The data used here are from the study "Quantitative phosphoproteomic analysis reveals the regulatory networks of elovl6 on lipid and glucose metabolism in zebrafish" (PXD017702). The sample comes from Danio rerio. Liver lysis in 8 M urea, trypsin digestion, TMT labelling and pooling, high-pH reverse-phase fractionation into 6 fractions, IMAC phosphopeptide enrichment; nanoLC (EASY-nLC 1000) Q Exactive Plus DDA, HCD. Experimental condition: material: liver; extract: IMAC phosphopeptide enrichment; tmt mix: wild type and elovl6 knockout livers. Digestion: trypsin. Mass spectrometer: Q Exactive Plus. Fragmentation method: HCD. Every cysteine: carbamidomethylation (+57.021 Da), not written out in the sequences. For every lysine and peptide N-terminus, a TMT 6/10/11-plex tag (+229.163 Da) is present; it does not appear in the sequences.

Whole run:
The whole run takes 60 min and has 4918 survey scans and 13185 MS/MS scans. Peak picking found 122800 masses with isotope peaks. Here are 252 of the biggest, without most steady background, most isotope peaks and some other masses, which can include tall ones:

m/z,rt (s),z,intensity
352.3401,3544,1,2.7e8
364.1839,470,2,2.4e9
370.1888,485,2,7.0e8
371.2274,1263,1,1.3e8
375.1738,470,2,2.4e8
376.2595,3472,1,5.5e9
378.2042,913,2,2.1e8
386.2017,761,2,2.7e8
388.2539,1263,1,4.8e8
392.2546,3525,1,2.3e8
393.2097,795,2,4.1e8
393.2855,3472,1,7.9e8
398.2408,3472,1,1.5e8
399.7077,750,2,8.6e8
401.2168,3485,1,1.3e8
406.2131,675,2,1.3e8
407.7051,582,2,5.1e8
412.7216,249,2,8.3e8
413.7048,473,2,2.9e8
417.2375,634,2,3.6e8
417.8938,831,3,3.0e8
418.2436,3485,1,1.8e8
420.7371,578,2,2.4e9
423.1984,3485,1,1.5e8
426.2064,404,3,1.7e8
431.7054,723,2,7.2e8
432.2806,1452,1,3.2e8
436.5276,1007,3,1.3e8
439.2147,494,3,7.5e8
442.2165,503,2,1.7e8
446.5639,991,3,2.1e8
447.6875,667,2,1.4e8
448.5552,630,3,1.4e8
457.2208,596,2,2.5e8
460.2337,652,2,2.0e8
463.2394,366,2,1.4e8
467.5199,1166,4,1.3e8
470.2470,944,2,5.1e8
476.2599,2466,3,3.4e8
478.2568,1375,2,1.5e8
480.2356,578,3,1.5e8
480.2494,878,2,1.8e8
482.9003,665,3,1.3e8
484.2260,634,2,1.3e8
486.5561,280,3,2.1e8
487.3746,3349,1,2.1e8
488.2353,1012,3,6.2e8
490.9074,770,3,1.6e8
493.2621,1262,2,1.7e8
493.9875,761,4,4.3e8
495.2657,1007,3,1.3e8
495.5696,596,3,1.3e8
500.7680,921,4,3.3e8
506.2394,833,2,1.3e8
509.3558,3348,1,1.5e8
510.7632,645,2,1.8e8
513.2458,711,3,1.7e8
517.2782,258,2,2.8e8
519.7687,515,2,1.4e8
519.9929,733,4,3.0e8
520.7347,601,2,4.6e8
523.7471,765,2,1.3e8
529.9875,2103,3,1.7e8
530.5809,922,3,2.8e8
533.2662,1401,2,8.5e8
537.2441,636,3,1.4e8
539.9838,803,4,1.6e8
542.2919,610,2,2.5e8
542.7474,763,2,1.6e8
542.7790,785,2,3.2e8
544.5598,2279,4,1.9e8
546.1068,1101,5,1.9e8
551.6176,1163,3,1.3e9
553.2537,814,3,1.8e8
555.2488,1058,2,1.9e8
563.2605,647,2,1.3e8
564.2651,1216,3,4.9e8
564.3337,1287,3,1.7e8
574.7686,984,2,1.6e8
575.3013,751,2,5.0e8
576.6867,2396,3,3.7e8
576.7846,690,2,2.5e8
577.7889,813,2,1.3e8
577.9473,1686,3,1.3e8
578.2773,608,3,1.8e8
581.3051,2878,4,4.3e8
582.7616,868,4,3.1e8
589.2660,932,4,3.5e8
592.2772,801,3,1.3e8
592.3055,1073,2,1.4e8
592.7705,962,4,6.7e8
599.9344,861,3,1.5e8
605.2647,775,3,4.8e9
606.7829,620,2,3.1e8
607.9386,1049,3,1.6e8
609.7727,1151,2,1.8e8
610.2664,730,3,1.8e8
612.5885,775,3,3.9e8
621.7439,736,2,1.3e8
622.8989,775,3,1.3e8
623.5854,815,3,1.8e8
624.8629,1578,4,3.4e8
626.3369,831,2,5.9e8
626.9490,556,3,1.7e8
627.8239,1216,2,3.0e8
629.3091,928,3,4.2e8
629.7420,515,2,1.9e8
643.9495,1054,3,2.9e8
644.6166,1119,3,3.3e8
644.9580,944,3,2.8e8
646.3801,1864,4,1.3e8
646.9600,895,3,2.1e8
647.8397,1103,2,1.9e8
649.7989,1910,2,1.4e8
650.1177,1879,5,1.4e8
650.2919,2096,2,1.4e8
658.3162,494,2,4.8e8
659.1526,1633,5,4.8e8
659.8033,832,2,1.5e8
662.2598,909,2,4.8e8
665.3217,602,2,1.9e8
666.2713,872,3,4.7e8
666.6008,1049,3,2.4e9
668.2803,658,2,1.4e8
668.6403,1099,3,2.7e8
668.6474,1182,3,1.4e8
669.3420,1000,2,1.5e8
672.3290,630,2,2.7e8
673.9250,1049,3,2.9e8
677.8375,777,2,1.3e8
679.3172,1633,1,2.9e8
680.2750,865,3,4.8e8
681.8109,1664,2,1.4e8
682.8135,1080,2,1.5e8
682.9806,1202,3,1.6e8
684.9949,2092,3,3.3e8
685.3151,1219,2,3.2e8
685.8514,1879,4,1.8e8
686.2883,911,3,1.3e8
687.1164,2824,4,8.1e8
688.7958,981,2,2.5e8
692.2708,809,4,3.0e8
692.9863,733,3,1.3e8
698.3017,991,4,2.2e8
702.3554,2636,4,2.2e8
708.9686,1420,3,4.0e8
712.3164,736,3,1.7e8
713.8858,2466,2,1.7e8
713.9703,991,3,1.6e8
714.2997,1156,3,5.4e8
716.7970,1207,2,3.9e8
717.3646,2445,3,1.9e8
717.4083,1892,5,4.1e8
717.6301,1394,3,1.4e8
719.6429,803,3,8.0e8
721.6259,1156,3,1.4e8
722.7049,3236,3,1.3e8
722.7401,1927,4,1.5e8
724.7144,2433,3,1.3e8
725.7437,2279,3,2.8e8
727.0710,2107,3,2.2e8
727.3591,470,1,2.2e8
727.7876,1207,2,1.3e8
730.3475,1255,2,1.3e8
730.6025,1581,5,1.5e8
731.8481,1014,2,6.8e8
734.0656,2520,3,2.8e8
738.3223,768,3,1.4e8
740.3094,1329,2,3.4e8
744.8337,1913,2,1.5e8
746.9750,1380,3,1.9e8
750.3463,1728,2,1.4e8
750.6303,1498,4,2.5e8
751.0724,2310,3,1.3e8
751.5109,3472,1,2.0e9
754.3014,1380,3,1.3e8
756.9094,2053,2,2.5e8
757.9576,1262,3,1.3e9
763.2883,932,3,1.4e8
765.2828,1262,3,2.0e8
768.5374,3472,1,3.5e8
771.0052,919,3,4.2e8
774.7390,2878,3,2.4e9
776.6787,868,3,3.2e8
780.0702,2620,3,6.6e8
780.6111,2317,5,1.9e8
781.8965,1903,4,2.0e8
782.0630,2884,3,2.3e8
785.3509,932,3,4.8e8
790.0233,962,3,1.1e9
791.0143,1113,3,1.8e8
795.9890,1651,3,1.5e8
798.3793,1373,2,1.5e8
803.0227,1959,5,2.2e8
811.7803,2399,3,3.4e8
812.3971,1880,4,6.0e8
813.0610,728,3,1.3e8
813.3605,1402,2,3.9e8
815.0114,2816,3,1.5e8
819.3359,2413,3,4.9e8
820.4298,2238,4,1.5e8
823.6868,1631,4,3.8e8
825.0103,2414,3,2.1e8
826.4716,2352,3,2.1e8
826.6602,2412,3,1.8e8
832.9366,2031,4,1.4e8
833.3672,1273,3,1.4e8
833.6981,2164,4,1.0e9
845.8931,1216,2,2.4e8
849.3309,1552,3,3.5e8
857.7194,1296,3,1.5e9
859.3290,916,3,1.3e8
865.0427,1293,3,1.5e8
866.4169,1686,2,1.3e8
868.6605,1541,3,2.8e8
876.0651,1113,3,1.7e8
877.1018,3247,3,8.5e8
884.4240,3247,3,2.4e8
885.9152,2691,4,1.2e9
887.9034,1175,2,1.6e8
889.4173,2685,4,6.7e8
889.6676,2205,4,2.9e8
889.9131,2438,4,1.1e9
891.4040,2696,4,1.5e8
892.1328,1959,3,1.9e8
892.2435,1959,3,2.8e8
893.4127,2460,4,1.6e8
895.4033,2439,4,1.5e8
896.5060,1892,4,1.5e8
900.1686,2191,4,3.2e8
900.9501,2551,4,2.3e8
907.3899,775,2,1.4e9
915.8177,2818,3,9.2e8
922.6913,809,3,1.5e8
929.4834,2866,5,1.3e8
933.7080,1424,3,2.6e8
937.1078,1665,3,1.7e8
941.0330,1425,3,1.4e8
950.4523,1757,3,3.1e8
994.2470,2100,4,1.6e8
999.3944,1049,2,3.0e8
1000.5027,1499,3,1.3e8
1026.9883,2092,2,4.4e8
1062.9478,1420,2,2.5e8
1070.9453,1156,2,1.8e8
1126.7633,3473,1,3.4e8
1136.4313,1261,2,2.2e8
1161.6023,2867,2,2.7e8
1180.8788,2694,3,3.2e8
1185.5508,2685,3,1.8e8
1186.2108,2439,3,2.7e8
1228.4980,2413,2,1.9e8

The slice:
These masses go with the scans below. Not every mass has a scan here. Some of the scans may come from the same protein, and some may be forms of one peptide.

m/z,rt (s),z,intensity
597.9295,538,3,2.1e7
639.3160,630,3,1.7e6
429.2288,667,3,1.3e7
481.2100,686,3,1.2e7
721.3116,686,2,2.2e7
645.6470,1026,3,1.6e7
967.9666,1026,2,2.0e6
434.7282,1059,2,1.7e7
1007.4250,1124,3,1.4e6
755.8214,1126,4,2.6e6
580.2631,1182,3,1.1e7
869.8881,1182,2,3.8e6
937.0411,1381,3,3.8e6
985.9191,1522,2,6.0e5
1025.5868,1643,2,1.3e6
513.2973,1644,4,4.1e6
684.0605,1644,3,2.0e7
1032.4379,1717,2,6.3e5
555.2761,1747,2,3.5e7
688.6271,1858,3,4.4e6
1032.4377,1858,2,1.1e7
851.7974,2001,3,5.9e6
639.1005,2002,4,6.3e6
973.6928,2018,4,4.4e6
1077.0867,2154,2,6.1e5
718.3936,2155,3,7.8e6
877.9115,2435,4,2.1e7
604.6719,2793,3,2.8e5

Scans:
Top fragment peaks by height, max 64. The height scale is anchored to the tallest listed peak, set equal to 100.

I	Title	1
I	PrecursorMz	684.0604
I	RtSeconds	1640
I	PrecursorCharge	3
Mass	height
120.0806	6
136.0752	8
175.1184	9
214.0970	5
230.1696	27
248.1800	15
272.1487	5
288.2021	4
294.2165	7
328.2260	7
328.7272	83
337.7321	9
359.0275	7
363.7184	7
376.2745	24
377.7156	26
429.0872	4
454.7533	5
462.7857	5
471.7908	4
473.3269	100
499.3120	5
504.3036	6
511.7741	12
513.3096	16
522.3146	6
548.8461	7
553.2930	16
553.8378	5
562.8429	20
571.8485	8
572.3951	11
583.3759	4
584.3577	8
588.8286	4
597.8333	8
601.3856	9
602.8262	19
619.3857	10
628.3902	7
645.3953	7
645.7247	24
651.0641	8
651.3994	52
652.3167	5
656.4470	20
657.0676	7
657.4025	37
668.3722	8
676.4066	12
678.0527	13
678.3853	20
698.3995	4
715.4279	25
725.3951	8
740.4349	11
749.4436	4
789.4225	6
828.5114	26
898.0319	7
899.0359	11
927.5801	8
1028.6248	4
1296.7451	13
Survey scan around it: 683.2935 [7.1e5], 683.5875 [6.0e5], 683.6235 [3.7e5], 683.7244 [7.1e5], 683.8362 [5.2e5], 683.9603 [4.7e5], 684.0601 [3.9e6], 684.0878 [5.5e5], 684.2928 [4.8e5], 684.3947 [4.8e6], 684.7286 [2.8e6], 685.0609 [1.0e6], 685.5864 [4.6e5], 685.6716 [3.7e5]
Possible sequences: {"KS[+79.9663]PGNTVLNQPK": "99%"}
Fragment matches: y2 = 473.3269; b2-H3PO4²⁺ = 328.7272; parent-H3PO4³⁺ = 651.3994; tag ion = 230.1696; b2²⁺ = 377.7156; y5 = 828.5114; y4 = 715.4279; y1 = 376.2745; parent-NH3³⁺ = 678.3853; b7-H3PO4²⁺ = 562.8429; b2-H3PO4 = 656.4470; b7-H2O²⁺ = 602.8262; b6-H2O²⁺ = 553.2930; b6-H3PO4²⁺ = 513.3096; y10 = 1296.7451; parent-H2O³⁺ = 678.0527; b9-H3PO4²⁺ = 676.4066; b5²⁺ = 511.7741; b10-H3PO4²⁺ = 740.4349; b8-H3PO4²⁺ = 619.3857; y3 = 601.3856; b9²⁺ = 725.3951; y6 = 927.5801; b8²⁺ = 668.3722; y3-NH3 = 584.3577; b1²⁺ = 294.2165; b10²⁺ = 789.4225; b5-H3PO4²⁺ = 462.7857; b4²⁺ = 454.7533; y7 = 1028.6248; y4-NH3 = 698.3995; y3-H2O = 583.3759

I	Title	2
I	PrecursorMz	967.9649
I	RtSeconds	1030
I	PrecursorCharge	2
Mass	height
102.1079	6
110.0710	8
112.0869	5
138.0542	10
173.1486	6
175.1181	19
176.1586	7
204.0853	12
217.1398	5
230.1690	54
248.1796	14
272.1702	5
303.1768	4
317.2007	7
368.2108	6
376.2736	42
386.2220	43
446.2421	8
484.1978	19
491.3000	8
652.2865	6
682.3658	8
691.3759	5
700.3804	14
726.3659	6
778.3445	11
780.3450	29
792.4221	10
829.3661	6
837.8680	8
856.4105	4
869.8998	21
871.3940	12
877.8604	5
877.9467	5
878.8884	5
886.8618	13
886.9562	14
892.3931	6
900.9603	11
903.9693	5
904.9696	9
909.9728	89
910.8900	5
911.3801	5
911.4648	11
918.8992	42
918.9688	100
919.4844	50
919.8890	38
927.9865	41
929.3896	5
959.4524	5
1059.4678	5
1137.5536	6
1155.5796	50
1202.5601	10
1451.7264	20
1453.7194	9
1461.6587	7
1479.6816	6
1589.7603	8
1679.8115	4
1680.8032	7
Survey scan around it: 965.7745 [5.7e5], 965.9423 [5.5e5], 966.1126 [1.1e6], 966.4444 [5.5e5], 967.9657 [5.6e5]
Possible sequences: {"SS[+79.9663]PAQPEHTAEDK": "99%"}
Fragment matches: parent-H3PO4²⁺ = 918.9688; tag ion = 230.1690; y8 = 1155.5796; b2-H3PO4 = 386.2220; y1 = 376.2736; b5 = 780.3450; y11 = 1451.7264; b2 = 484.1978; y6-H2O = 911.4648; y5 = 792.4221; imm. H = 110.0710; b5-H3PO4 = 682.3658; y2 = 491.3000; b1 = 317.2007; b4 = 652.2865; y11²⁺ = 726.3659; y4 = 691.3759; parent-NH3²⁺ = 959.4524

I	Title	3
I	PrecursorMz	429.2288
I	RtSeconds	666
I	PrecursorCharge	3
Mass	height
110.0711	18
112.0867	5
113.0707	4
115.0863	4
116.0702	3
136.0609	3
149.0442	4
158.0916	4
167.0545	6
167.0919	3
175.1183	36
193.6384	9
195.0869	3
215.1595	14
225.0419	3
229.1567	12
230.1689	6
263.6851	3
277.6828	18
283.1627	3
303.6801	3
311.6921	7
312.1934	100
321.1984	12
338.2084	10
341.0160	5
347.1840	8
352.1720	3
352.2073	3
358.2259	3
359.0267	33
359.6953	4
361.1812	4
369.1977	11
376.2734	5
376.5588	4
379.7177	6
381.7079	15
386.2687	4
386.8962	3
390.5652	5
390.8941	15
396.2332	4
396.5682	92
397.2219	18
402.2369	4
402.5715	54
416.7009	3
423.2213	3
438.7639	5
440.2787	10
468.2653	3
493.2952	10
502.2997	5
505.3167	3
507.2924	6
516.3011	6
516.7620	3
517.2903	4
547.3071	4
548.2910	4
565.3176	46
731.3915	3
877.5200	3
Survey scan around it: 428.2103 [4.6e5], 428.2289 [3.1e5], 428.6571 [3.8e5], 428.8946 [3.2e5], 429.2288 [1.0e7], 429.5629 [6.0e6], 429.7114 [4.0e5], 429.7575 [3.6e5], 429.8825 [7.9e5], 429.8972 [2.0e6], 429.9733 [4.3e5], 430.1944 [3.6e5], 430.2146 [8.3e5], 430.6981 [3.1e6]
Possible sequences: {"RAPS[+79.9663]PVGHR": "99%"}
Fragment matches: b4-H3PO4²⁺ = 312.1934; parent-H3PO4³⁺ = 396.5682; y5 = 565.3176; y1 = 175.1183; imm. H = 110.0711; b3²⁺ = 277.6828; b2²⁺ = 229.1567; y3 = 369.1977; b2-NH3 = 440.2787; b1²⁺ = 193.6384; b8-H3PO4²⁺ = 507.2924; tag ion = 230.1689; imm. R-NH3 = 112.0867; b7-H3PO4²⁺ = 438.7639; y5-NH3 = 548.2910; b1 = 386.2687; y1-NH3 = 158.0916; b4²⁺ = 361.1812; y4 = 468.2653; y7-H3PO4 = 731.3915; GH internal = 195.0869; y3-NH3 = 352.1720; y5²⁺ = 283.1627; parent-H2O³⁺ = 423.2213; GH-CO internal = 167.0919

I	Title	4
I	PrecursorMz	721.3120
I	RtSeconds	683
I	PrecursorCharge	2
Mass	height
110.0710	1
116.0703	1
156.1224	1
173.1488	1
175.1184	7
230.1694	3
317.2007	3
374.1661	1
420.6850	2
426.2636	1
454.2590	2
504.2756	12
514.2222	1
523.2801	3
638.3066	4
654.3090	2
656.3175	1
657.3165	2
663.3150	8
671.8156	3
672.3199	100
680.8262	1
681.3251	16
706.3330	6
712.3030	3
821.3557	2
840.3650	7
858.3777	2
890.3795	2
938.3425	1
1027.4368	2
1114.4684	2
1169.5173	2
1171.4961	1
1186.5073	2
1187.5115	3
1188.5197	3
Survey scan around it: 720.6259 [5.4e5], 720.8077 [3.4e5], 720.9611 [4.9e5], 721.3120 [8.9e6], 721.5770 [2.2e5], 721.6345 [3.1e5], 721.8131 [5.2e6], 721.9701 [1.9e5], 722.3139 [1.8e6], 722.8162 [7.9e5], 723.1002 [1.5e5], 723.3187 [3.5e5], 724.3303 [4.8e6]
Possible sequences: {"SHS[+79.9663]DSDLSER": "99%"}
Fragment matches: parent-H3PO4²⁺ = 672.3199; y4 = 504.2756; y1 = 175.1184; b6-H3PO4 = 840.3650; y6 = 706.3330; b4-H3PO4 = 638.3066; b1 = 317.2007; tag ion = 230.1694; b3-H3PO4 = 523.2801; parent-H2O²⁺ = 712.3030; y9-H3PO4 = 1027.4368; y7 = 821.3557; b2 = 454.2590; y8-H3PO4 = 890.3795; b9-H3PO4 = 1169.5173; b6-H3PO4²⁺ = 420.6850; b6 = 938.3425; imm. H = 110.0710; y3-NH3 = 374.1661; y9-H3PO4²⁺ = 514.2222; a2 = 426.2636

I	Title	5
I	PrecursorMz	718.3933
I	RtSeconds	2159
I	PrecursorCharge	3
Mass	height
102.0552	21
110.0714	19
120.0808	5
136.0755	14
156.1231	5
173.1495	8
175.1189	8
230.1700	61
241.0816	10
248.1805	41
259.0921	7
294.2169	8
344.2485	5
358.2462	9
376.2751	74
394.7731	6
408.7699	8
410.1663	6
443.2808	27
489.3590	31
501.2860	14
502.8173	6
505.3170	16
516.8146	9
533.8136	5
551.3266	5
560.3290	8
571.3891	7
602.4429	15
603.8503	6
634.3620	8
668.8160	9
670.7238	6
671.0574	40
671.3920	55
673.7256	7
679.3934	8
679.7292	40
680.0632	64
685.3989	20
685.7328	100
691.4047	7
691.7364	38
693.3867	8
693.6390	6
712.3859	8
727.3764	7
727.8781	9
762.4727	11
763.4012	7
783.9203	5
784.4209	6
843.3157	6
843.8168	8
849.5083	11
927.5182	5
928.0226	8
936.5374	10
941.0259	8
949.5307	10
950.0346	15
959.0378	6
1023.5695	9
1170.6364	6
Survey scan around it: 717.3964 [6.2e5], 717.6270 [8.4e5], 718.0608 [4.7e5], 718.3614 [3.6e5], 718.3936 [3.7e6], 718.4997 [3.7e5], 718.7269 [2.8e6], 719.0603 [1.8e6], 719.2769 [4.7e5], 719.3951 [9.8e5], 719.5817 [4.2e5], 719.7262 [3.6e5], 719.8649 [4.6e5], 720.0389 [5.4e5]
Possible sequences: {"KQTS[+79.9663]FSSSCLLK": "95%"}
Fragment matches: parent-H3PO4³⁺ = 685.7328; y1 = 376.2751; tag ion = 230.1700; y2 = 489.3590; b4-H3PO4²⁺ = 443.2808; y3 = 602.4429; y4 = 762.4727; y5 = 849.5083; y6 = 936.5374; b5-H3PO4²⁺ = 516.8146; b9-H3PO4²⁺ iso1 = 727.8781; b2²⁺ = 358.2462; y7 = 1023.5695; parent-H2O³⁺ = 712.3859; b1²⁺ = 294.2169; b6-H3PO4²⁺ = 560.3290; b3²⁺ = 408.7699; b9-H3PO4²⁺ = 727.3764; y8 = 1170.6364; b7-H3PO4²⁺ = 603.8503; b10-H3PO4²⁺ iso1 = 784.4209; b10-H3PO4²⁺ = 783.9203; imm. F = 120.0808

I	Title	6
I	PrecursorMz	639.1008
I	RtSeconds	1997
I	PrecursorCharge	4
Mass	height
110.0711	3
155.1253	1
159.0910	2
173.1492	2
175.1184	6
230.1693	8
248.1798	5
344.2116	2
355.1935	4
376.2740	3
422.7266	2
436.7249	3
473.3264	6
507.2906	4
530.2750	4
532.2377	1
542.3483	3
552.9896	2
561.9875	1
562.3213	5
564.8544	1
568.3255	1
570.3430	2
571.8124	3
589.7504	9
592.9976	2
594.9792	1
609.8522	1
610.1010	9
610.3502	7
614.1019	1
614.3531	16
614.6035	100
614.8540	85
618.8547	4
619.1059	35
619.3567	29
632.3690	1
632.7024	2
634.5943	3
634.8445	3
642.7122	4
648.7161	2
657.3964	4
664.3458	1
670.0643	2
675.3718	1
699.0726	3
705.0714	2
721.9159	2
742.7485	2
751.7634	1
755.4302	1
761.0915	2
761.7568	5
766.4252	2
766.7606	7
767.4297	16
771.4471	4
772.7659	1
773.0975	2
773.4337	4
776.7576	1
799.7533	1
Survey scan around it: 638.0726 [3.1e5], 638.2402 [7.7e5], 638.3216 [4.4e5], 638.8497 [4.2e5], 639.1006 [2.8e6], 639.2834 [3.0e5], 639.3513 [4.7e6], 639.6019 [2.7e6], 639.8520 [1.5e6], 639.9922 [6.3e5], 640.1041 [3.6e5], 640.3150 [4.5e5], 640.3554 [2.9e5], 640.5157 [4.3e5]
Possible sequences: {"NADKGS[+79.9663]EGQKPIISWR": "90%"}
Fragment matches: parent-H3PO4⁴⁺ = 614.6035; parent-H3PO4⁴⁺ iso1 = 614.8540; tag ion = 230.1693; y1 = 175.1184; b3 = 530.2750; b6-H3PO4²⁺ = 507.2906; y6 = 771.4471; y9²⁺ = 657.3964; parent-H2O⁴⁺ = 634.5943; parent-NH3⁴⁺ = 634.8445; b7-H3PO4²⁺ = 571.8124; y10²⁺ = 721.9159; imm. W = 159.0910; b1 = 344.2116; b10³⁺ = 594.9792; y13³⁺ = 675.3718; b9-H3PO4²⁺ = 664.3458; y7²⁺ = 564.8544

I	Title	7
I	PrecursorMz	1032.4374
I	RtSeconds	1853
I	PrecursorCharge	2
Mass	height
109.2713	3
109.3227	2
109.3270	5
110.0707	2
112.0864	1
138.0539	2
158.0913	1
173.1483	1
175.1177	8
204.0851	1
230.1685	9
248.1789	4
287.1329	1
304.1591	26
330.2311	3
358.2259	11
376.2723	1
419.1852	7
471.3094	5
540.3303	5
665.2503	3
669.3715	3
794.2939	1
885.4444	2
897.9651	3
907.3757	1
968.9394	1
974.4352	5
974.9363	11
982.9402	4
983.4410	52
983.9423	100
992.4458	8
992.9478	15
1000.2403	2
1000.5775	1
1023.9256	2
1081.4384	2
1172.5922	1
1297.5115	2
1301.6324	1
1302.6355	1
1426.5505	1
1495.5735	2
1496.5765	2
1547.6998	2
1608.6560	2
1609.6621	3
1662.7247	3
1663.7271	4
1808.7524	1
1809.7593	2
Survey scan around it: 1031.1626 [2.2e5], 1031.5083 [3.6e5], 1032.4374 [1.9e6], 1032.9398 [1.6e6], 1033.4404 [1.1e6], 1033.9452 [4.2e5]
Possible sequences: {"QLS[+79.9663]ESESSLEMDDER": "99%"}
Fragment matches: parent-H3PO4²⁺ iso1 = 983.9423; parent-H3PO4²⁺ = 983.4410; y2 = 304.1591; b1 = 358.2259; tag ion = 230.1685; y1 = 175.1177; y3 = 419.1852; b3-H3PO4 = 540.3303; b2 = 471.3094; b13-H3PO4 iso1 = 1663.7271; a1 = 330.2311; y5 = 665.2503; b13-H3PO4 = 1662.7247; y14-H3PO4 iso1 = 1609.6621; b4-H3PO4 = 669.3715; parent-NH3²⁺ = 1023.9256; y9 = 1081.4384; y14-H3PO4 = 1608.6560; y13-H3PO4 iso1 = 1496.5765; y11 = 1297.5115; b6-H3PO4 = 885.4444; y13-H3PO4 = 1495.5735; b12-H3PO4 = 1547.6998; b10-H3PO4 iso1 = 1302.6355; b10-H3PO4 = 1301.6324; y6 = 794.2939; y12 = 1426.5505; y1-NH3 = 158.0913; imm. R-NH3 = 112.0864; y2-NH3 = 287.1329; b9-H3PO4 = 1172.5922; y7 = 907.3757

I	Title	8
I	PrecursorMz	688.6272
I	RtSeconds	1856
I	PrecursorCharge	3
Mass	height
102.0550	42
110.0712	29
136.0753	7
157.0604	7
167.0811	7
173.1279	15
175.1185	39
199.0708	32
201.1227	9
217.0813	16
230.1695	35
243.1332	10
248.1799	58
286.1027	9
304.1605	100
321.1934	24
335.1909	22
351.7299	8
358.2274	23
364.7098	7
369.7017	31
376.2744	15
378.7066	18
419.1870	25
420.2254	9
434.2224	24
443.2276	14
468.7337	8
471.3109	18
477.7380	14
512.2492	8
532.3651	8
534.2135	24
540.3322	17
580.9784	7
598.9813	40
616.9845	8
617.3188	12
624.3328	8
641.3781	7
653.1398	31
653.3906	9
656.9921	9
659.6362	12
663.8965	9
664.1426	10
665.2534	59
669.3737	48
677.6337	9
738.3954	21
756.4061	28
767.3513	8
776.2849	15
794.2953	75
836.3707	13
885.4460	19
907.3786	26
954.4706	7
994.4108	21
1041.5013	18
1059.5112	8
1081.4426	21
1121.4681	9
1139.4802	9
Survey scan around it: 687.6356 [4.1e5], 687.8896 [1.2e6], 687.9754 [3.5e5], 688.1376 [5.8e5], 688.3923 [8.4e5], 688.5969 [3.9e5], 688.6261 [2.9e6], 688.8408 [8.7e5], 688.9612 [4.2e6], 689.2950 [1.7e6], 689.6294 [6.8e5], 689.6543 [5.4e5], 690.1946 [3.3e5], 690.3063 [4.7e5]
The same neutral mass as scan 7, in a different charge state and at about the same time. Recurring here: that scan's b2, y1, y2, y3, y5, y6, y7 and y9.
Possible sequences: {"QLS[+79.9663]ESESSLEMDDER": "99%"}
Fragment matches: y2 = 304.1605; y6 = 794.2953; y5 = 665.2534; b4-H3PO4 = 669.3737; imm. E = 102.0550; y1 = 175.1185; tag ion = 230.1695; ES-H2O internal = 199.0708; b5-H3PO4 = 756.4061; y7 = 907.3786; y3 = 419.1870; y4 = 534.2135; b1 = 358.2274; y8 = 994.4108; y9 = 1081.4426; b6-H3PO4 = 885.4460; b2 = 471.3109; b3-H3PO4 = 540.3322; ES internal = 217.0813; y6-H2O = 776.2849; SL-CO internal = 173.1279; b5-H2O = 836.3707; LE internal = 243.1332; SL internal = 201.1227; b8-H2O = 1139.4802; b4 = 767.3513; b8-H3PO4 = 1059.5112

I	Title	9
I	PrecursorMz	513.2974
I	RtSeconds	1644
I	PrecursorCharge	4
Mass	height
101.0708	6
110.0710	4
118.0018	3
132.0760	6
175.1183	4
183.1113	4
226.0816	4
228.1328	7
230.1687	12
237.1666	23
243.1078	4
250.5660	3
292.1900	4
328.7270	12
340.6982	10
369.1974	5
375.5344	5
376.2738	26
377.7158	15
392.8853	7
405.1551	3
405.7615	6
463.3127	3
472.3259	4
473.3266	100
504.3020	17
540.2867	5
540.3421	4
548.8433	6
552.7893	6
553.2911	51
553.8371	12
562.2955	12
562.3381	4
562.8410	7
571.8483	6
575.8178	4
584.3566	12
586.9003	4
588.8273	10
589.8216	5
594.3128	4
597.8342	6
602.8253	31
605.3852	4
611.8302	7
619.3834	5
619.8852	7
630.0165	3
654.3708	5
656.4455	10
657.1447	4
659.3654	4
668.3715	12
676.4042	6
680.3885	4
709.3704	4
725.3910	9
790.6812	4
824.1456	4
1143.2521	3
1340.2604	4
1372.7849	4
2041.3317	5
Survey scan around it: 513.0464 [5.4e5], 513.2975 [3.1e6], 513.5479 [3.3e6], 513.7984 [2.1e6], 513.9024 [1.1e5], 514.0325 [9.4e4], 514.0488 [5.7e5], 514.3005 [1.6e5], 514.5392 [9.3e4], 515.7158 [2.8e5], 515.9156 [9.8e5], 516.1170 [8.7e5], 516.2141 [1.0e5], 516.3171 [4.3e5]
Same neutral mass as scan 1, in a different charge state and at about the same time. Shared peaks include scan 1's b2²⁺, b8²⁺, b9²⁺, y1 and y2.
Possible sequences: {"KS[+79.9663]PGNTVLNQPK": "99%"}
Fragment matches: y2 = 473.3266; b6-H2O²⁺ = 553.2911; b7-H2O²⁺ = 602.8253; y1 = 376.2738; y2²⁺ = 237.1666; b2²⁺ = 377.7158; y3-NH3 = 584.3566; b2-H3PO4²⁺ = 328.7270; b6²⁺ = 562.2955; b8²⁺ = 668.3715; tag ion = 230.1687; b2-H3PO4 = 656.4455; b9²⁺ = 725.3910; LN internal = 228.1328; b7-H3PO4²⁺ = 562.8410; b7²⁺ = 611.8302; b8-H3PO4²⁺ iso1 = 619.8852; imm. Q = 101.0708; b9-H3PO4²⁺ = 676.4042; b4-H3PO4²⁺ = 405.7615; b8-H3PO4²⁺ = 619.3834; b2-NH3²⁺ = 369.1974; b8-H2O²⁺ = 659.3654; NQ internal = 243.1078

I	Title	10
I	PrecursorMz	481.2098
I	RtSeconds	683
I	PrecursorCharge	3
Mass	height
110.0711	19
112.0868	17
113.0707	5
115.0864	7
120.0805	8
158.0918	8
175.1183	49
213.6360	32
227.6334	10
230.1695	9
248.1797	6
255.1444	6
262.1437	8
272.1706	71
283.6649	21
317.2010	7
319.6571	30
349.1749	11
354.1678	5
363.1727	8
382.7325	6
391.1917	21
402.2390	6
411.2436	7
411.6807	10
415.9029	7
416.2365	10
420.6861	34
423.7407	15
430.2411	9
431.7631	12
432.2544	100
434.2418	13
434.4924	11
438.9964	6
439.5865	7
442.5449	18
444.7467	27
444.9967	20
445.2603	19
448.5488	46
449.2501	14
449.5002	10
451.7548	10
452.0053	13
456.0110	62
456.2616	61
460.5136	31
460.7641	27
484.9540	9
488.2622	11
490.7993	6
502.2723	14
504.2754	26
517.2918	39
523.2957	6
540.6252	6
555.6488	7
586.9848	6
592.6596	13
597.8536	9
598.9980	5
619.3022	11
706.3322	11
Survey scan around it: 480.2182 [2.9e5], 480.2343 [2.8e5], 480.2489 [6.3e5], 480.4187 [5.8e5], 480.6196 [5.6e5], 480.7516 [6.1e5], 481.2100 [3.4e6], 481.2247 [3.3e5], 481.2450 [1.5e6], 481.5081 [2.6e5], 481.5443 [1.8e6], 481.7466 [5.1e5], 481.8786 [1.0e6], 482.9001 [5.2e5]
The same neutral mass as scan 4, at another charge and at about the same time. Recurring here: scan 4's b1, y1, y4 and y6.
Possible sequences: {"SHS[+79.9663]DSDLSER": "98%"}
Fragment matches: y1 = 175.1183; parent-H3PO4³⁺ = 448.5488; b6-H3PO4²⁺ = 420.6861; b4-H3PO4²⁺ = 319.6571; y4 = 504.2754; y3 = 391.1917; imm. H = 110.0711; imm. R-NH3 = 112.0868; y5 = 619.3022; y6 = 706.3322; b2²⁺ = 227.6334; tag ion = 230.1695; b5-H3PO4²⁺ = 363.1727; y1-NH3 = 158.0918; b3-H3PO4²⁺ = 262.1437; b1 = 317.2010

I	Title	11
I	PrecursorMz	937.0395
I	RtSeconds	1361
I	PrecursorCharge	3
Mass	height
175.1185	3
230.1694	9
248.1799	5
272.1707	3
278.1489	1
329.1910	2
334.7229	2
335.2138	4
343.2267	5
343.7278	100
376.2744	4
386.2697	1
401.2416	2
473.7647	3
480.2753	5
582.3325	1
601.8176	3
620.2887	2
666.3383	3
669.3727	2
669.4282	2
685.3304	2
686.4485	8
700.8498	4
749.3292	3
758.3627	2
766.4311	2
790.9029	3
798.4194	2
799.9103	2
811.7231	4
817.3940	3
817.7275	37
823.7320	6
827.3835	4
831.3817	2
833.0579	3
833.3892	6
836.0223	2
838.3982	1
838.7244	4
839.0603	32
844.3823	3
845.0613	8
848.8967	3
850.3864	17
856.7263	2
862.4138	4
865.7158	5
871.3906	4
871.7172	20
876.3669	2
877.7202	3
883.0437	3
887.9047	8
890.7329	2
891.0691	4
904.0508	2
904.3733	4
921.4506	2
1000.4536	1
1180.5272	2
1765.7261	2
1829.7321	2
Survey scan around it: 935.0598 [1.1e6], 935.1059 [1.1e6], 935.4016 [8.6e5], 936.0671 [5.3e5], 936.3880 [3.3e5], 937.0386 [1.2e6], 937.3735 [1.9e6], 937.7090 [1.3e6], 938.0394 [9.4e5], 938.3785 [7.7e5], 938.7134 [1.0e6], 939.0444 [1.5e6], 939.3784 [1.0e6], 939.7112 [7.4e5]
Possible sequences: {"M[+15.9949]NEEIS[+79.9663]S[+79.9663]DS[+79.9663]ENESADPGRK": "98%"}
Fragment matches: y4²⁺ = 343.7278; tag ion = 230.1694; y4 = 686.4485; y7²⁺ = 480.2753; parent-H3PO4³⁺ = 904.3733; y1 = 376.2744; y11-H3PO4²⁺ = 700.8498; y4-NH3²⁺ = 335.2138; b5 = 862.4138; b4 = 749.3292; y9²⁺ = 601.8176; y10²⁺ = 666.3383; y5²⁺ = 401.2416; b4-CH4SO = 685.3304; b5-CH4SO = 798.4194; y12-H3PO4²⁺ = 758.3627; y4-NH3 = 669.4282; b3 = 620.2887

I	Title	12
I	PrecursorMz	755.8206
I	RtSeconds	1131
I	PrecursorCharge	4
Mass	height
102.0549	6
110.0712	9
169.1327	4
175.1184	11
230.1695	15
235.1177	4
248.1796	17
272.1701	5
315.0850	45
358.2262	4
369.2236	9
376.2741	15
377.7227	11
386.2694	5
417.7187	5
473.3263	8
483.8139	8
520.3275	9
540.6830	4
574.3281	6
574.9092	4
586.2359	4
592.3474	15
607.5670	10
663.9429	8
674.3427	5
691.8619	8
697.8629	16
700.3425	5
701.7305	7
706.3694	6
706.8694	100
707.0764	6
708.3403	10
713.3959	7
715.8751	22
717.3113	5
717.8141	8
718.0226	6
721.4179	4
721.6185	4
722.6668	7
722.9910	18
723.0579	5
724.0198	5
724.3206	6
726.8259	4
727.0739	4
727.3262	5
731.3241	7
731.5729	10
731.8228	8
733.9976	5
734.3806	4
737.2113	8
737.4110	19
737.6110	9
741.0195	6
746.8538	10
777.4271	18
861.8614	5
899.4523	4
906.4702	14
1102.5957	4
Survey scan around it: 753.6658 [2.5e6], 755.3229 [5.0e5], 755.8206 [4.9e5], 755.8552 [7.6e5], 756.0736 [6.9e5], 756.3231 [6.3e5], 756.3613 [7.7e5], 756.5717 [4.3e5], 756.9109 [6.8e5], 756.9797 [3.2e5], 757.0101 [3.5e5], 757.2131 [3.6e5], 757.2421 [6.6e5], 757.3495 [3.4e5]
Possible sequences: {"RPS[+79.9663]M[+15.9949]GEEEEEHDS[+79.9663]PVEGQSEK": "90%"}
Fragment matches: y5 = 777.4271; y1 = 376.2741; tag ion = 230.1695; y3 = 592.3474; y6 = 906.4702; parent-H3PO4⁴⁺ iso1 = 731.5729; imm. H = 110.0712; parent-H3PO4⁴⁺ iso2 = 731.8228; parent-H3PO4⁴⁺ = 731.3241; imm. E = 102.0549; b1 = 386.2694; y8 = 1102.5957

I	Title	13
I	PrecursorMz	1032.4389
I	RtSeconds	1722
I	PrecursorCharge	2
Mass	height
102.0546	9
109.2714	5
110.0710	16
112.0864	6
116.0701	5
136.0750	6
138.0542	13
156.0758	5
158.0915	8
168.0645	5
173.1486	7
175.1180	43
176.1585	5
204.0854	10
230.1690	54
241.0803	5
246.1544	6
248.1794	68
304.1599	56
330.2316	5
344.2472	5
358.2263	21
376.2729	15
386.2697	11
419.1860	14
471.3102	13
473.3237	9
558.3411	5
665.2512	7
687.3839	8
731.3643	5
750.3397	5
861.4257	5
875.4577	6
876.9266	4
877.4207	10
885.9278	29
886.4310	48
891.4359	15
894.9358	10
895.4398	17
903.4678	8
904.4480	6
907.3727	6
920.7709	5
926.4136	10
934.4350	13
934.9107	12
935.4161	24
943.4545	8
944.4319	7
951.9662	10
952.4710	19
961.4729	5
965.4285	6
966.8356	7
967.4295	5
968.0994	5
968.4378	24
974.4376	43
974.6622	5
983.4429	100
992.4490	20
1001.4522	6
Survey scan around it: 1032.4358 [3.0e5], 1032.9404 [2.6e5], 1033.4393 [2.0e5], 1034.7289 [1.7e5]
The same precursor as scan 7, but 2 min earlier. A modification may sit on another residue here, which would move the fragments between the two sites. Shared peaks include that scan's b1, b2, y1, y2, y3, y5 and y7.
Possible sequences: {"QLSESES[+79.9663]SLEMDDER": "50%", "QLSESESS[+79.9663]LEMDDER": "40%", "QLSES[+79.9663]ESSLEMDDER": "5%"}
Localization is not certain.
Fragment matches, assuming the first: parent-H3PO4²⁺ = 983.4429; y2 = 304.1599; tag ion = 230.1690; b6-NH3 = 886.4310; y1 = 175.1180; b1 = 358.2263; y3 = 419.1860; b2 = 471.3102; imm. E = 102.0546; y1-NH3 = 158.0915; b4 = 687.3839; y5 = 665.2512; y7 = 907.3727; imm. R-NH3 = 112.0864; b3 = 558.3411; a1 = 330.2316

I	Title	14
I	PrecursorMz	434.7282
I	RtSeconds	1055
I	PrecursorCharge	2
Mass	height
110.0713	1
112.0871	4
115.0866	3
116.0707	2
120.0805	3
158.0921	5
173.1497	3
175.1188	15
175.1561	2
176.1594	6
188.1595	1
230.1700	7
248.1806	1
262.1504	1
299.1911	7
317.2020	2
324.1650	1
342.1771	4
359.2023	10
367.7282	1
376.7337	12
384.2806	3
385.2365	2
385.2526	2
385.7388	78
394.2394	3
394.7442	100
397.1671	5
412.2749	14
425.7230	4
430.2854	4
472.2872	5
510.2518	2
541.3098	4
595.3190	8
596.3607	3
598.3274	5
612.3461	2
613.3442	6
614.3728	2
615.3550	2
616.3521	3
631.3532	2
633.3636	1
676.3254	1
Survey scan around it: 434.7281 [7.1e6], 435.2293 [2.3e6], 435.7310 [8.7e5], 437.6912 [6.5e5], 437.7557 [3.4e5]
Possible sequences: unassigned

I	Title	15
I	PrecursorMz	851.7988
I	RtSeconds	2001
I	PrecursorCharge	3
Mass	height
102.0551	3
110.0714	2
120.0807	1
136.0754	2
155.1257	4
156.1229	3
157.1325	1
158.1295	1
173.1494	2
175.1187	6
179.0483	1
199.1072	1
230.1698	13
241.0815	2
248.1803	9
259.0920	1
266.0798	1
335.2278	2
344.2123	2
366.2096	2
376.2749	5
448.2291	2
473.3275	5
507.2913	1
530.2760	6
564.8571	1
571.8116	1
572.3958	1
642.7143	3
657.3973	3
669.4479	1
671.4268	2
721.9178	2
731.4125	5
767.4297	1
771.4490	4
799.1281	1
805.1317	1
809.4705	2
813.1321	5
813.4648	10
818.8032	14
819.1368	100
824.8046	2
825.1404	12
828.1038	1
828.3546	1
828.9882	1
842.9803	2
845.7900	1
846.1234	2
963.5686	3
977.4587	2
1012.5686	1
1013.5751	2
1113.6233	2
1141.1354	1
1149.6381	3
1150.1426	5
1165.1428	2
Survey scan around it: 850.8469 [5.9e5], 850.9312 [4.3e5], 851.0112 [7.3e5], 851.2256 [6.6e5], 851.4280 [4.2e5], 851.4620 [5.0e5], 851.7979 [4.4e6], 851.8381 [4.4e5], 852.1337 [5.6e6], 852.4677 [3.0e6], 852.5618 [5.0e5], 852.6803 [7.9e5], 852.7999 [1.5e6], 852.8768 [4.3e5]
Same neutral mass as scan 6, in a different charge state and at about the same time. Shared peaks include that scan's b1, b3, y1, y6, y7²⁺, y9²⁺ and y10²⁺.
Possible sequences: {"NADKGS[+79.9663]EGQKPIISWR": "99%"}
Fragment matches: parent-H3PO4³⁺ = 819.1368; tag ion = 230.1698; b3 = 530.2760; y1 = 175.1187; y6 = 771.4490; y13-H3PO4²⁺ = 963.5686; y9²⁺ = 657.3973; imm. E = 102.0551; y10²⁺ = 721.9178; b6-H3PO4 = 1013.5751; parent-NH3³⁺ = 846.1234; b1 = 344.2123; b10-H3PO4²⁺ = 842.9803; y3 = 448.2291; b7-H3PO4²⁺ = 571.8116; b6-H3PO4²⁺ = 507.2913; y7²⁺ = 564.8571; parent-H2O³⁺ = 845.7900

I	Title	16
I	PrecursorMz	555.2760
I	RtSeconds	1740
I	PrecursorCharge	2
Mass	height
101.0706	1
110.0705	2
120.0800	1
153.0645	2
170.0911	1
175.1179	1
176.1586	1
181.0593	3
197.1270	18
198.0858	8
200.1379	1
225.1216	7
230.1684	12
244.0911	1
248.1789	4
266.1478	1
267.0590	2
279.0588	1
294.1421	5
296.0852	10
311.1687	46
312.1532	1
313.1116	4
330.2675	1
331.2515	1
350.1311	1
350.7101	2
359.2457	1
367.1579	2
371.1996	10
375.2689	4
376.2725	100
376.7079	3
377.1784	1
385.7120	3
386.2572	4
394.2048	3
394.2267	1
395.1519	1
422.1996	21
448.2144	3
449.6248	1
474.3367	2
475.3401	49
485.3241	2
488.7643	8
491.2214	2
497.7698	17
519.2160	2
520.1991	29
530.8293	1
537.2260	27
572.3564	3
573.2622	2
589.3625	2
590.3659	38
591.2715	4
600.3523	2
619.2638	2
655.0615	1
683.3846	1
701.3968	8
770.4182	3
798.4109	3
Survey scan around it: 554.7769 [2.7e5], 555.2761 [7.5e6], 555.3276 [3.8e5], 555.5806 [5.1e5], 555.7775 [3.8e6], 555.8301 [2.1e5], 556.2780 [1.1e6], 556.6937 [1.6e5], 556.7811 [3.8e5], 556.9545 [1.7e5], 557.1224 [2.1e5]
Possible sequences: no reliable match

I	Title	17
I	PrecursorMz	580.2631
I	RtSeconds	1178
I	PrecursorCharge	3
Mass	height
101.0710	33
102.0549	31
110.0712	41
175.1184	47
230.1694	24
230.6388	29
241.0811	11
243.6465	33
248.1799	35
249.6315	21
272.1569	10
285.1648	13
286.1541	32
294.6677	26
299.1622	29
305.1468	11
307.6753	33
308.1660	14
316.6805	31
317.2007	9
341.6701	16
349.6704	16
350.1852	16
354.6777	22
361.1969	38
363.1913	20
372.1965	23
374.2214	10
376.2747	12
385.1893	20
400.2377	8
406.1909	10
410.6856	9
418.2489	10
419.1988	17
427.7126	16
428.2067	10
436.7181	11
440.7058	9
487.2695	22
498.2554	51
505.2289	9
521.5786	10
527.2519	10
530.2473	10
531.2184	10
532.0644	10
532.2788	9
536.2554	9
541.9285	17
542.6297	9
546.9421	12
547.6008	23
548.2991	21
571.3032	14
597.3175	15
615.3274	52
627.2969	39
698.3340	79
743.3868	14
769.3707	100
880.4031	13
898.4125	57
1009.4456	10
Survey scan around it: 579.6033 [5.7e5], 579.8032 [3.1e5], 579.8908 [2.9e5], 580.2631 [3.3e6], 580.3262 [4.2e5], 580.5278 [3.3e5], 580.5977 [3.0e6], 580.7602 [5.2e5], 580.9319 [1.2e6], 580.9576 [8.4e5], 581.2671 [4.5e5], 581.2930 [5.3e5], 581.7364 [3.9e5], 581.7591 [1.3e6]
Possible sequences: {"STS[+79.9663]QQEAAEHWR": "98%"}
Fragment matches: y6 = 769.3707; y5 = 698.3340; y7 = 898.4125; b4-H3PO4 = 615.3274; y3 = 498.2554; y1 = 175.1184; imm. H = 110.0712; y4 = 627.2969; y2 = 361.1969; imm. Q = 101.0710; imm. E = 102.0549; tag ion = 230.1694; parent-H3PO4³⁺ = 547.6008; b3-H3PO4 = 487.2695; y3²⁺ = 249.6315; y6²⁺ = 385.1893; y5²⁺ = 349.6704; b5-H3PO4 = 743.3868; y7-H2O = 880.4031; y4-H2O²⁺ = 305.1468; b2 = 418.2489; y8-NH3 = 1009.4456; y8-NH3²⁺ = 505.2289; b1 = 317.2007; y7-H2O²⁺ = 440.7058; b2-H2O = 400.2377

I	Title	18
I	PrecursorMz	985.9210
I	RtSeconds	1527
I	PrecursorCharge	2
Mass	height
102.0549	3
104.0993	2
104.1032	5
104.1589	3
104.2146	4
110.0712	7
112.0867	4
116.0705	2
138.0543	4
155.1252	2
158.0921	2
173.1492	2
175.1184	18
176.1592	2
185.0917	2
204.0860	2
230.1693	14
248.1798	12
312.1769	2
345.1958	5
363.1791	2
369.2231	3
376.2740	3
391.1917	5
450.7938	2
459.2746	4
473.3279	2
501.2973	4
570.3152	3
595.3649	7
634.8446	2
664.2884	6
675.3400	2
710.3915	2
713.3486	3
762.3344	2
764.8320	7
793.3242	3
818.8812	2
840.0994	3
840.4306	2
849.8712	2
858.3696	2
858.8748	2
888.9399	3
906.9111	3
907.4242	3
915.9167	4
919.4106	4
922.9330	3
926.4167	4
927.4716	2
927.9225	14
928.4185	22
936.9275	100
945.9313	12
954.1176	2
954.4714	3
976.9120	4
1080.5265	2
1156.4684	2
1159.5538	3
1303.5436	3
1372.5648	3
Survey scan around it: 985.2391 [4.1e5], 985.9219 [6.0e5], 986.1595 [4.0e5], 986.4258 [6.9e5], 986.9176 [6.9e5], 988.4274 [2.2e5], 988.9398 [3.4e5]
Possible sequences: {"DRS[+79.9663]FSFEEGSESER": "99%"}
Fragment matches: parent-H3PO4²⁺ = 936.9275; y1 = 175.1184; tag ion = 230.1693; y13-H3PO4²⁺ = 764.8320; y6 = 664.2884; y3 = 391.1917; b1 = 345.1958; parent-H2O²⁺ = 976.9120; imm. R-NH3 = 112.0867; b2 = 501.2973; y12-H3PO4 = 1372.5648; y11 = 1303.5436; b3-H3PO4 = 570.3152; imm. E = 102.0549; y7 = 793.3242; y10 = 1156.4684; y1-NH3 = 158.0921; b13-H3PO4²⁺ = 849.8712; b7-H3PO4 = 1080.5265

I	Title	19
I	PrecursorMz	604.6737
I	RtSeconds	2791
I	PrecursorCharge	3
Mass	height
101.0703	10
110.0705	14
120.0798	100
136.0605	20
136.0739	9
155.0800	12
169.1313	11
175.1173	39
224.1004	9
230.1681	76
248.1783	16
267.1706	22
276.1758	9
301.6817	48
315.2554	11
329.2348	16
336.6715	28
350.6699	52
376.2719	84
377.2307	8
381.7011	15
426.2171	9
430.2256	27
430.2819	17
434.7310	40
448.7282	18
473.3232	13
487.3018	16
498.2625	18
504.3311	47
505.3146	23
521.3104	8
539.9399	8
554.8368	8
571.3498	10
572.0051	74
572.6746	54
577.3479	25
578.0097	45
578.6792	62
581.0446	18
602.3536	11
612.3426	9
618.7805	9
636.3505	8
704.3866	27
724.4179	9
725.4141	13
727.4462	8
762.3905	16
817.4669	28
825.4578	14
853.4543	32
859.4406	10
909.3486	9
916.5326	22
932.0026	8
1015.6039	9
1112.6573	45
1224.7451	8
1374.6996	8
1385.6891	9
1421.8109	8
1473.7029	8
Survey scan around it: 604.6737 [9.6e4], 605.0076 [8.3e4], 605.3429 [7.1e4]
Possible sequences: {"FRS[+79.9663]PVVLSVLTER": "99%"}
Fragment matches: imm. F = 120.0798; tag ion = 230.1681; parent-H3PO4³⁺ = 572.0051; b3²⁺ = 350.6699; b3-H3PO4²⁺ = 301.6817; y10 = 1112.6573; y1 = 175.1173; y7 = 817.4669; y6 = 704.3866; y8 = 916.5326; b2²⁺ = 267.1706; b6²⁺ = 498.2625; b5²⁺ = 448.7282; b3-H3PO4 = 602.3536; y9 = 1015.6039; b1 = 377.2307

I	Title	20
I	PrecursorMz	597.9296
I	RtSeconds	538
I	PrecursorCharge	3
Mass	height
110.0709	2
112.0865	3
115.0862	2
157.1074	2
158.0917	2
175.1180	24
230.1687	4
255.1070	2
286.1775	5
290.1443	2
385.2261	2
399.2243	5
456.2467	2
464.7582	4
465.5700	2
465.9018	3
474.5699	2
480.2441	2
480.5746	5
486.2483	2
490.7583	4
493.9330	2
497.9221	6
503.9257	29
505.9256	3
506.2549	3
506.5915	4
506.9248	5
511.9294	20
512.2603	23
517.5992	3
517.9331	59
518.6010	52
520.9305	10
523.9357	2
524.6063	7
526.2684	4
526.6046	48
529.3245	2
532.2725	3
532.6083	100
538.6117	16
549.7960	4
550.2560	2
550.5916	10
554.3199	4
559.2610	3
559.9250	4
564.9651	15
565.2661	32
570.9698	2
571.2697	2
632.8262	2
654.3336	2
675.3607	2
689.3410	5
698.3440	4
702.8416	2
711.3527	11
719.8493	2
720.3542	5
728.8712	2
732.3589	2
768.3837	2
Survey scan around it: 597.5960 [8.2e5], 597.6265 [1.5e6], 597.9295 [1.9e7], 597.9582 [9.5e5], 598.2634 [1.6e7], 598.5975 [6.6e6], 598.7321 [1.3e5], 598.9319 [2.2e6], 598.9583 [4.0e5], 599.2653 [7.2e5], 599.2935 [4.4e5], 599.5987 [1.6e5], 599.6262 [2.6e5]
Possible sequences: {"ANRPEGGS[+79.9663]TS[+79.9663]RDR": "55%", "ANRPEGGS[+79.9663]T[+79.9663]SRDR": "25%", "ANRPEGGST[+79.9663]S[+79.9663]RDR": "10%"}
Localization is not certain.
Fragment matches, assuming the first: parent-H3PO4³⁺ = 565.2661; y1 = 175.1180; b3²⁺ = 286.1775; b5²⁺ = 399.2243; tag ion = 230.1687; b8-H3PO4²⁺ = 490.7583; b3-NH3 = 554.3199; imm. R-NH3 = 112.0865; y1-H2O = 157.1074; y2 = 290.1443; b7²⁺ = 456.2467; y1-NH3 = 158.0917

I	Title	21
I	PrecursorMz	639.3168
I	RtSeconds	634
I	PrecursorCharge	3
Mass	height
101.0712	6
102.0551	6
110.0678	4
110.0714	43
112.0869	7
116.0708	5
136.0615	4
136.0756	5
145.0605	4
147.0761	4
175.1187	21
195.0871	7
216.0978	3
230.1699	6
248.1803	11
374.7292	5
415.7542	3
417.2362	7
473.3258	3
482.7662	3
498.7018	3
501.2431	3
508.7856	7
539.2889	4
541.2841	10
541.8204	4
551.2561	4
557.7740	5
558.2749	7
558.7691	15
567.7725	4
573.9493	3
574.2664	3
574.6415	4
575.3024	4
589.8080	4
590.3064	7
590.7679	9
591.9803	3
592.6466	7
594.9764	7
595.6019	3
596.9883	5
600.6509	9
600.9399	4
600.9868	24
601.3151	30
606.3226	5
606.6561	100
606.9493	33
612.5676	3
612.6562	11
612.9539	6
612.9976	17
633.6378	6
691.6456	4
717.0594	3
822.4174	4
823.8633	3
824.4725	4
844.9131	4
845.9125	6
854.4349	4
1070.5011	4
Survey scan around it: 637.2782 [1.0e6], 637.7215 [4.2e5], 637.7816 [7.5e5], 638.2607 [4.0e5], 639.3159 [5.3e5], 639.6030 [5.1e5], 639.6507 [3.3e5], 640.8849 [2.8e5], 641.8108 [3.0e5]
Possible sequences: {"RRHS[+79.9663]SETFASTATR": "55%", "other": "45%"}
Fragment matches: parent-H3PO4³⁺ = 606.6561; imm. H = 110.0714; y1 = 175.1187; imm. R-NH3 = 112.0869; imm. E = 102.0551; tag ion = 230.1699; parent-NH3³⁺ = 633.6378; b4-H3PO4²⁺ = 374.7292; y6 = 606.3226; y8 = 854.4349; b13-H3PO4²⁺ = 822.4174; y10 = 1070.5011; b6-H3PO4²⁺ = 482.7662

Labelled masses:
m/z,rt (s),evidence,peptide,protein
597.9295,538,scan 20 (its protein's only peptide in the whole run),ANRPEGGS[+79.9663]TS[+79.9663]RDR (site uncertain),fxr2 (rests on one peptide)
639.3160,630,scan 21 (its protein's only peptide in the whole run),RRHS[+79.9663]SETFASTATR (uncertain),"irs1, if the peptide is right (rests on one peptide)"
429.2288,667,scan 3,RAPS[+79.9663]PVGHR,map7b
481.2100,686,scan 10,SHS[+79.9663]DSDLSER,ssh2b
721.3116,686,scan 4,SHS[+79.9663]DSDLSER,ssh2b
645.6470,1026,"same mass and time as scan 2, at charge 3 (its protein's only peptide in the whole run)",SS[+79.9663]PAQPEHTAEDK,wbp4 (rests on one peptide)
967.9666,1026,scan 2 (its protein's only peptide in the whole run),SS[+79.9663]PAQPEHTAEDK,wbp4 (rests on one peptide)
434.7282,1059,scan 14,no label,-
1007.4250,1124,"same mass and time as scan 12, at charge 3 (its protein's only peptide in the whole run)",RPS[+79.9663]M[+15.9949]GEEEEEHDS[+79.9663]PVEGQSEK,arel1 (rests on one peptide)
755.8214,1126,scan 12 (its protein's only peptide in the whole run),RPS[+79.9663]M[+15.9949]GEEEEEHDS[+79.9663]PVEGQSEK,arel1 (rests on one peptide)
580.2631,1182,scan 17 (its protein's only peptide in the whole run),STS[+79.9663]QQEAAEHWR,tmem79b (rests on one peptide)
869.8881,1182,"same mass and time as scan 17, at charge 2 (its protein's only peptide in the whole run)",STS[+79.9663]QQEAAEHWR,tmem79b (rests on one peptide)
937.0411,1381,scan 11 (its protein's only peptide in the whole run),M[+15.9949]NEEIS[+79.9663]S[+79.9663]DS[+79.9663]ENESADPGRK,rrp9 (rests on one peptide)
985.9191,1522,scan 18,DRS[+79.9663]FSFEEGSESER,ssh2b
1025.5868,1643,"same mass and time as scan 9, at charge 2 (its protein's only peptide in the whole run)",KS[+79.9663]PGNTVLNQPK,sltm (rests on one peptide)
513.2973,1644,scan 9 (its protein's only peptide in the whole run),KS[+79.9663]PGNTVLNQPK,sltm (rests on one peptide)
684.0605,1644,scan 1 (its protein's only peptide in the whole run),KS[+79.9663]PGNTVLNQPK,sltm (rests on one peptide)
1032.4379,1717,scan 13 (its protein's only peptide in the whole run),QLSESES[+79.9663]SLEMDDER (site uncertain),ccdc6a (rests on one peptide)
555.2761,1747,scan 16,no label,-
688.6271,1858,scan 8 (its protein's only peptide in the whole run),QLS[+79.9663]ESESSLEMDDER,ccdc6a (rests on one peptide)
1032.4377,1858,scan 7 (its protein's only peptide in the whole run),QLS[+79.9663]ESESSLEMDDER,ccdc6a (rests on one peptide)
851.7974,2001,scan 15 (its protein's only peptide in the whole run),NADKGS[+79.9663]EGQKPIISWR,man1b1b (rests on one peptide)
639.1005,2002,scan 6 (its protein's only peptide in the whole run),NADKGS[+79.9663]EGQKPIISWR,man1b1b (rests on one peptide)
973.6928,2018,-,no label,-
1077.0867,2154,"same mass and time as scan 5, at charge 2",KQTS[+79.9663]FSSSCLLK,map7b
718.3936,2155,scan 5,KQTS[+79.9663]FSSSCLLK,map7b
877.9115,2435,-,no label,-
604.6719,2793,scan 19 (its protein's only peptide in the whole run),FRS[+79.9663]PVVLSVLTER,oplah (rests on one peptide)

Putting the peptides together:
- Scans 3 and 5: 2 peptides of Ensconsin isoform X1 (map7b, A0AB32TG86). These scans cover residues 273-284 and 433-441 of its 822 residues.
- Scans 4, 10 and 18: 2 peptides of protein-serine/threonine phosphatase (ssh2b, A0A2R8RXU6). These scans cover residues 477-486 and 895-908 of its 1179 residues.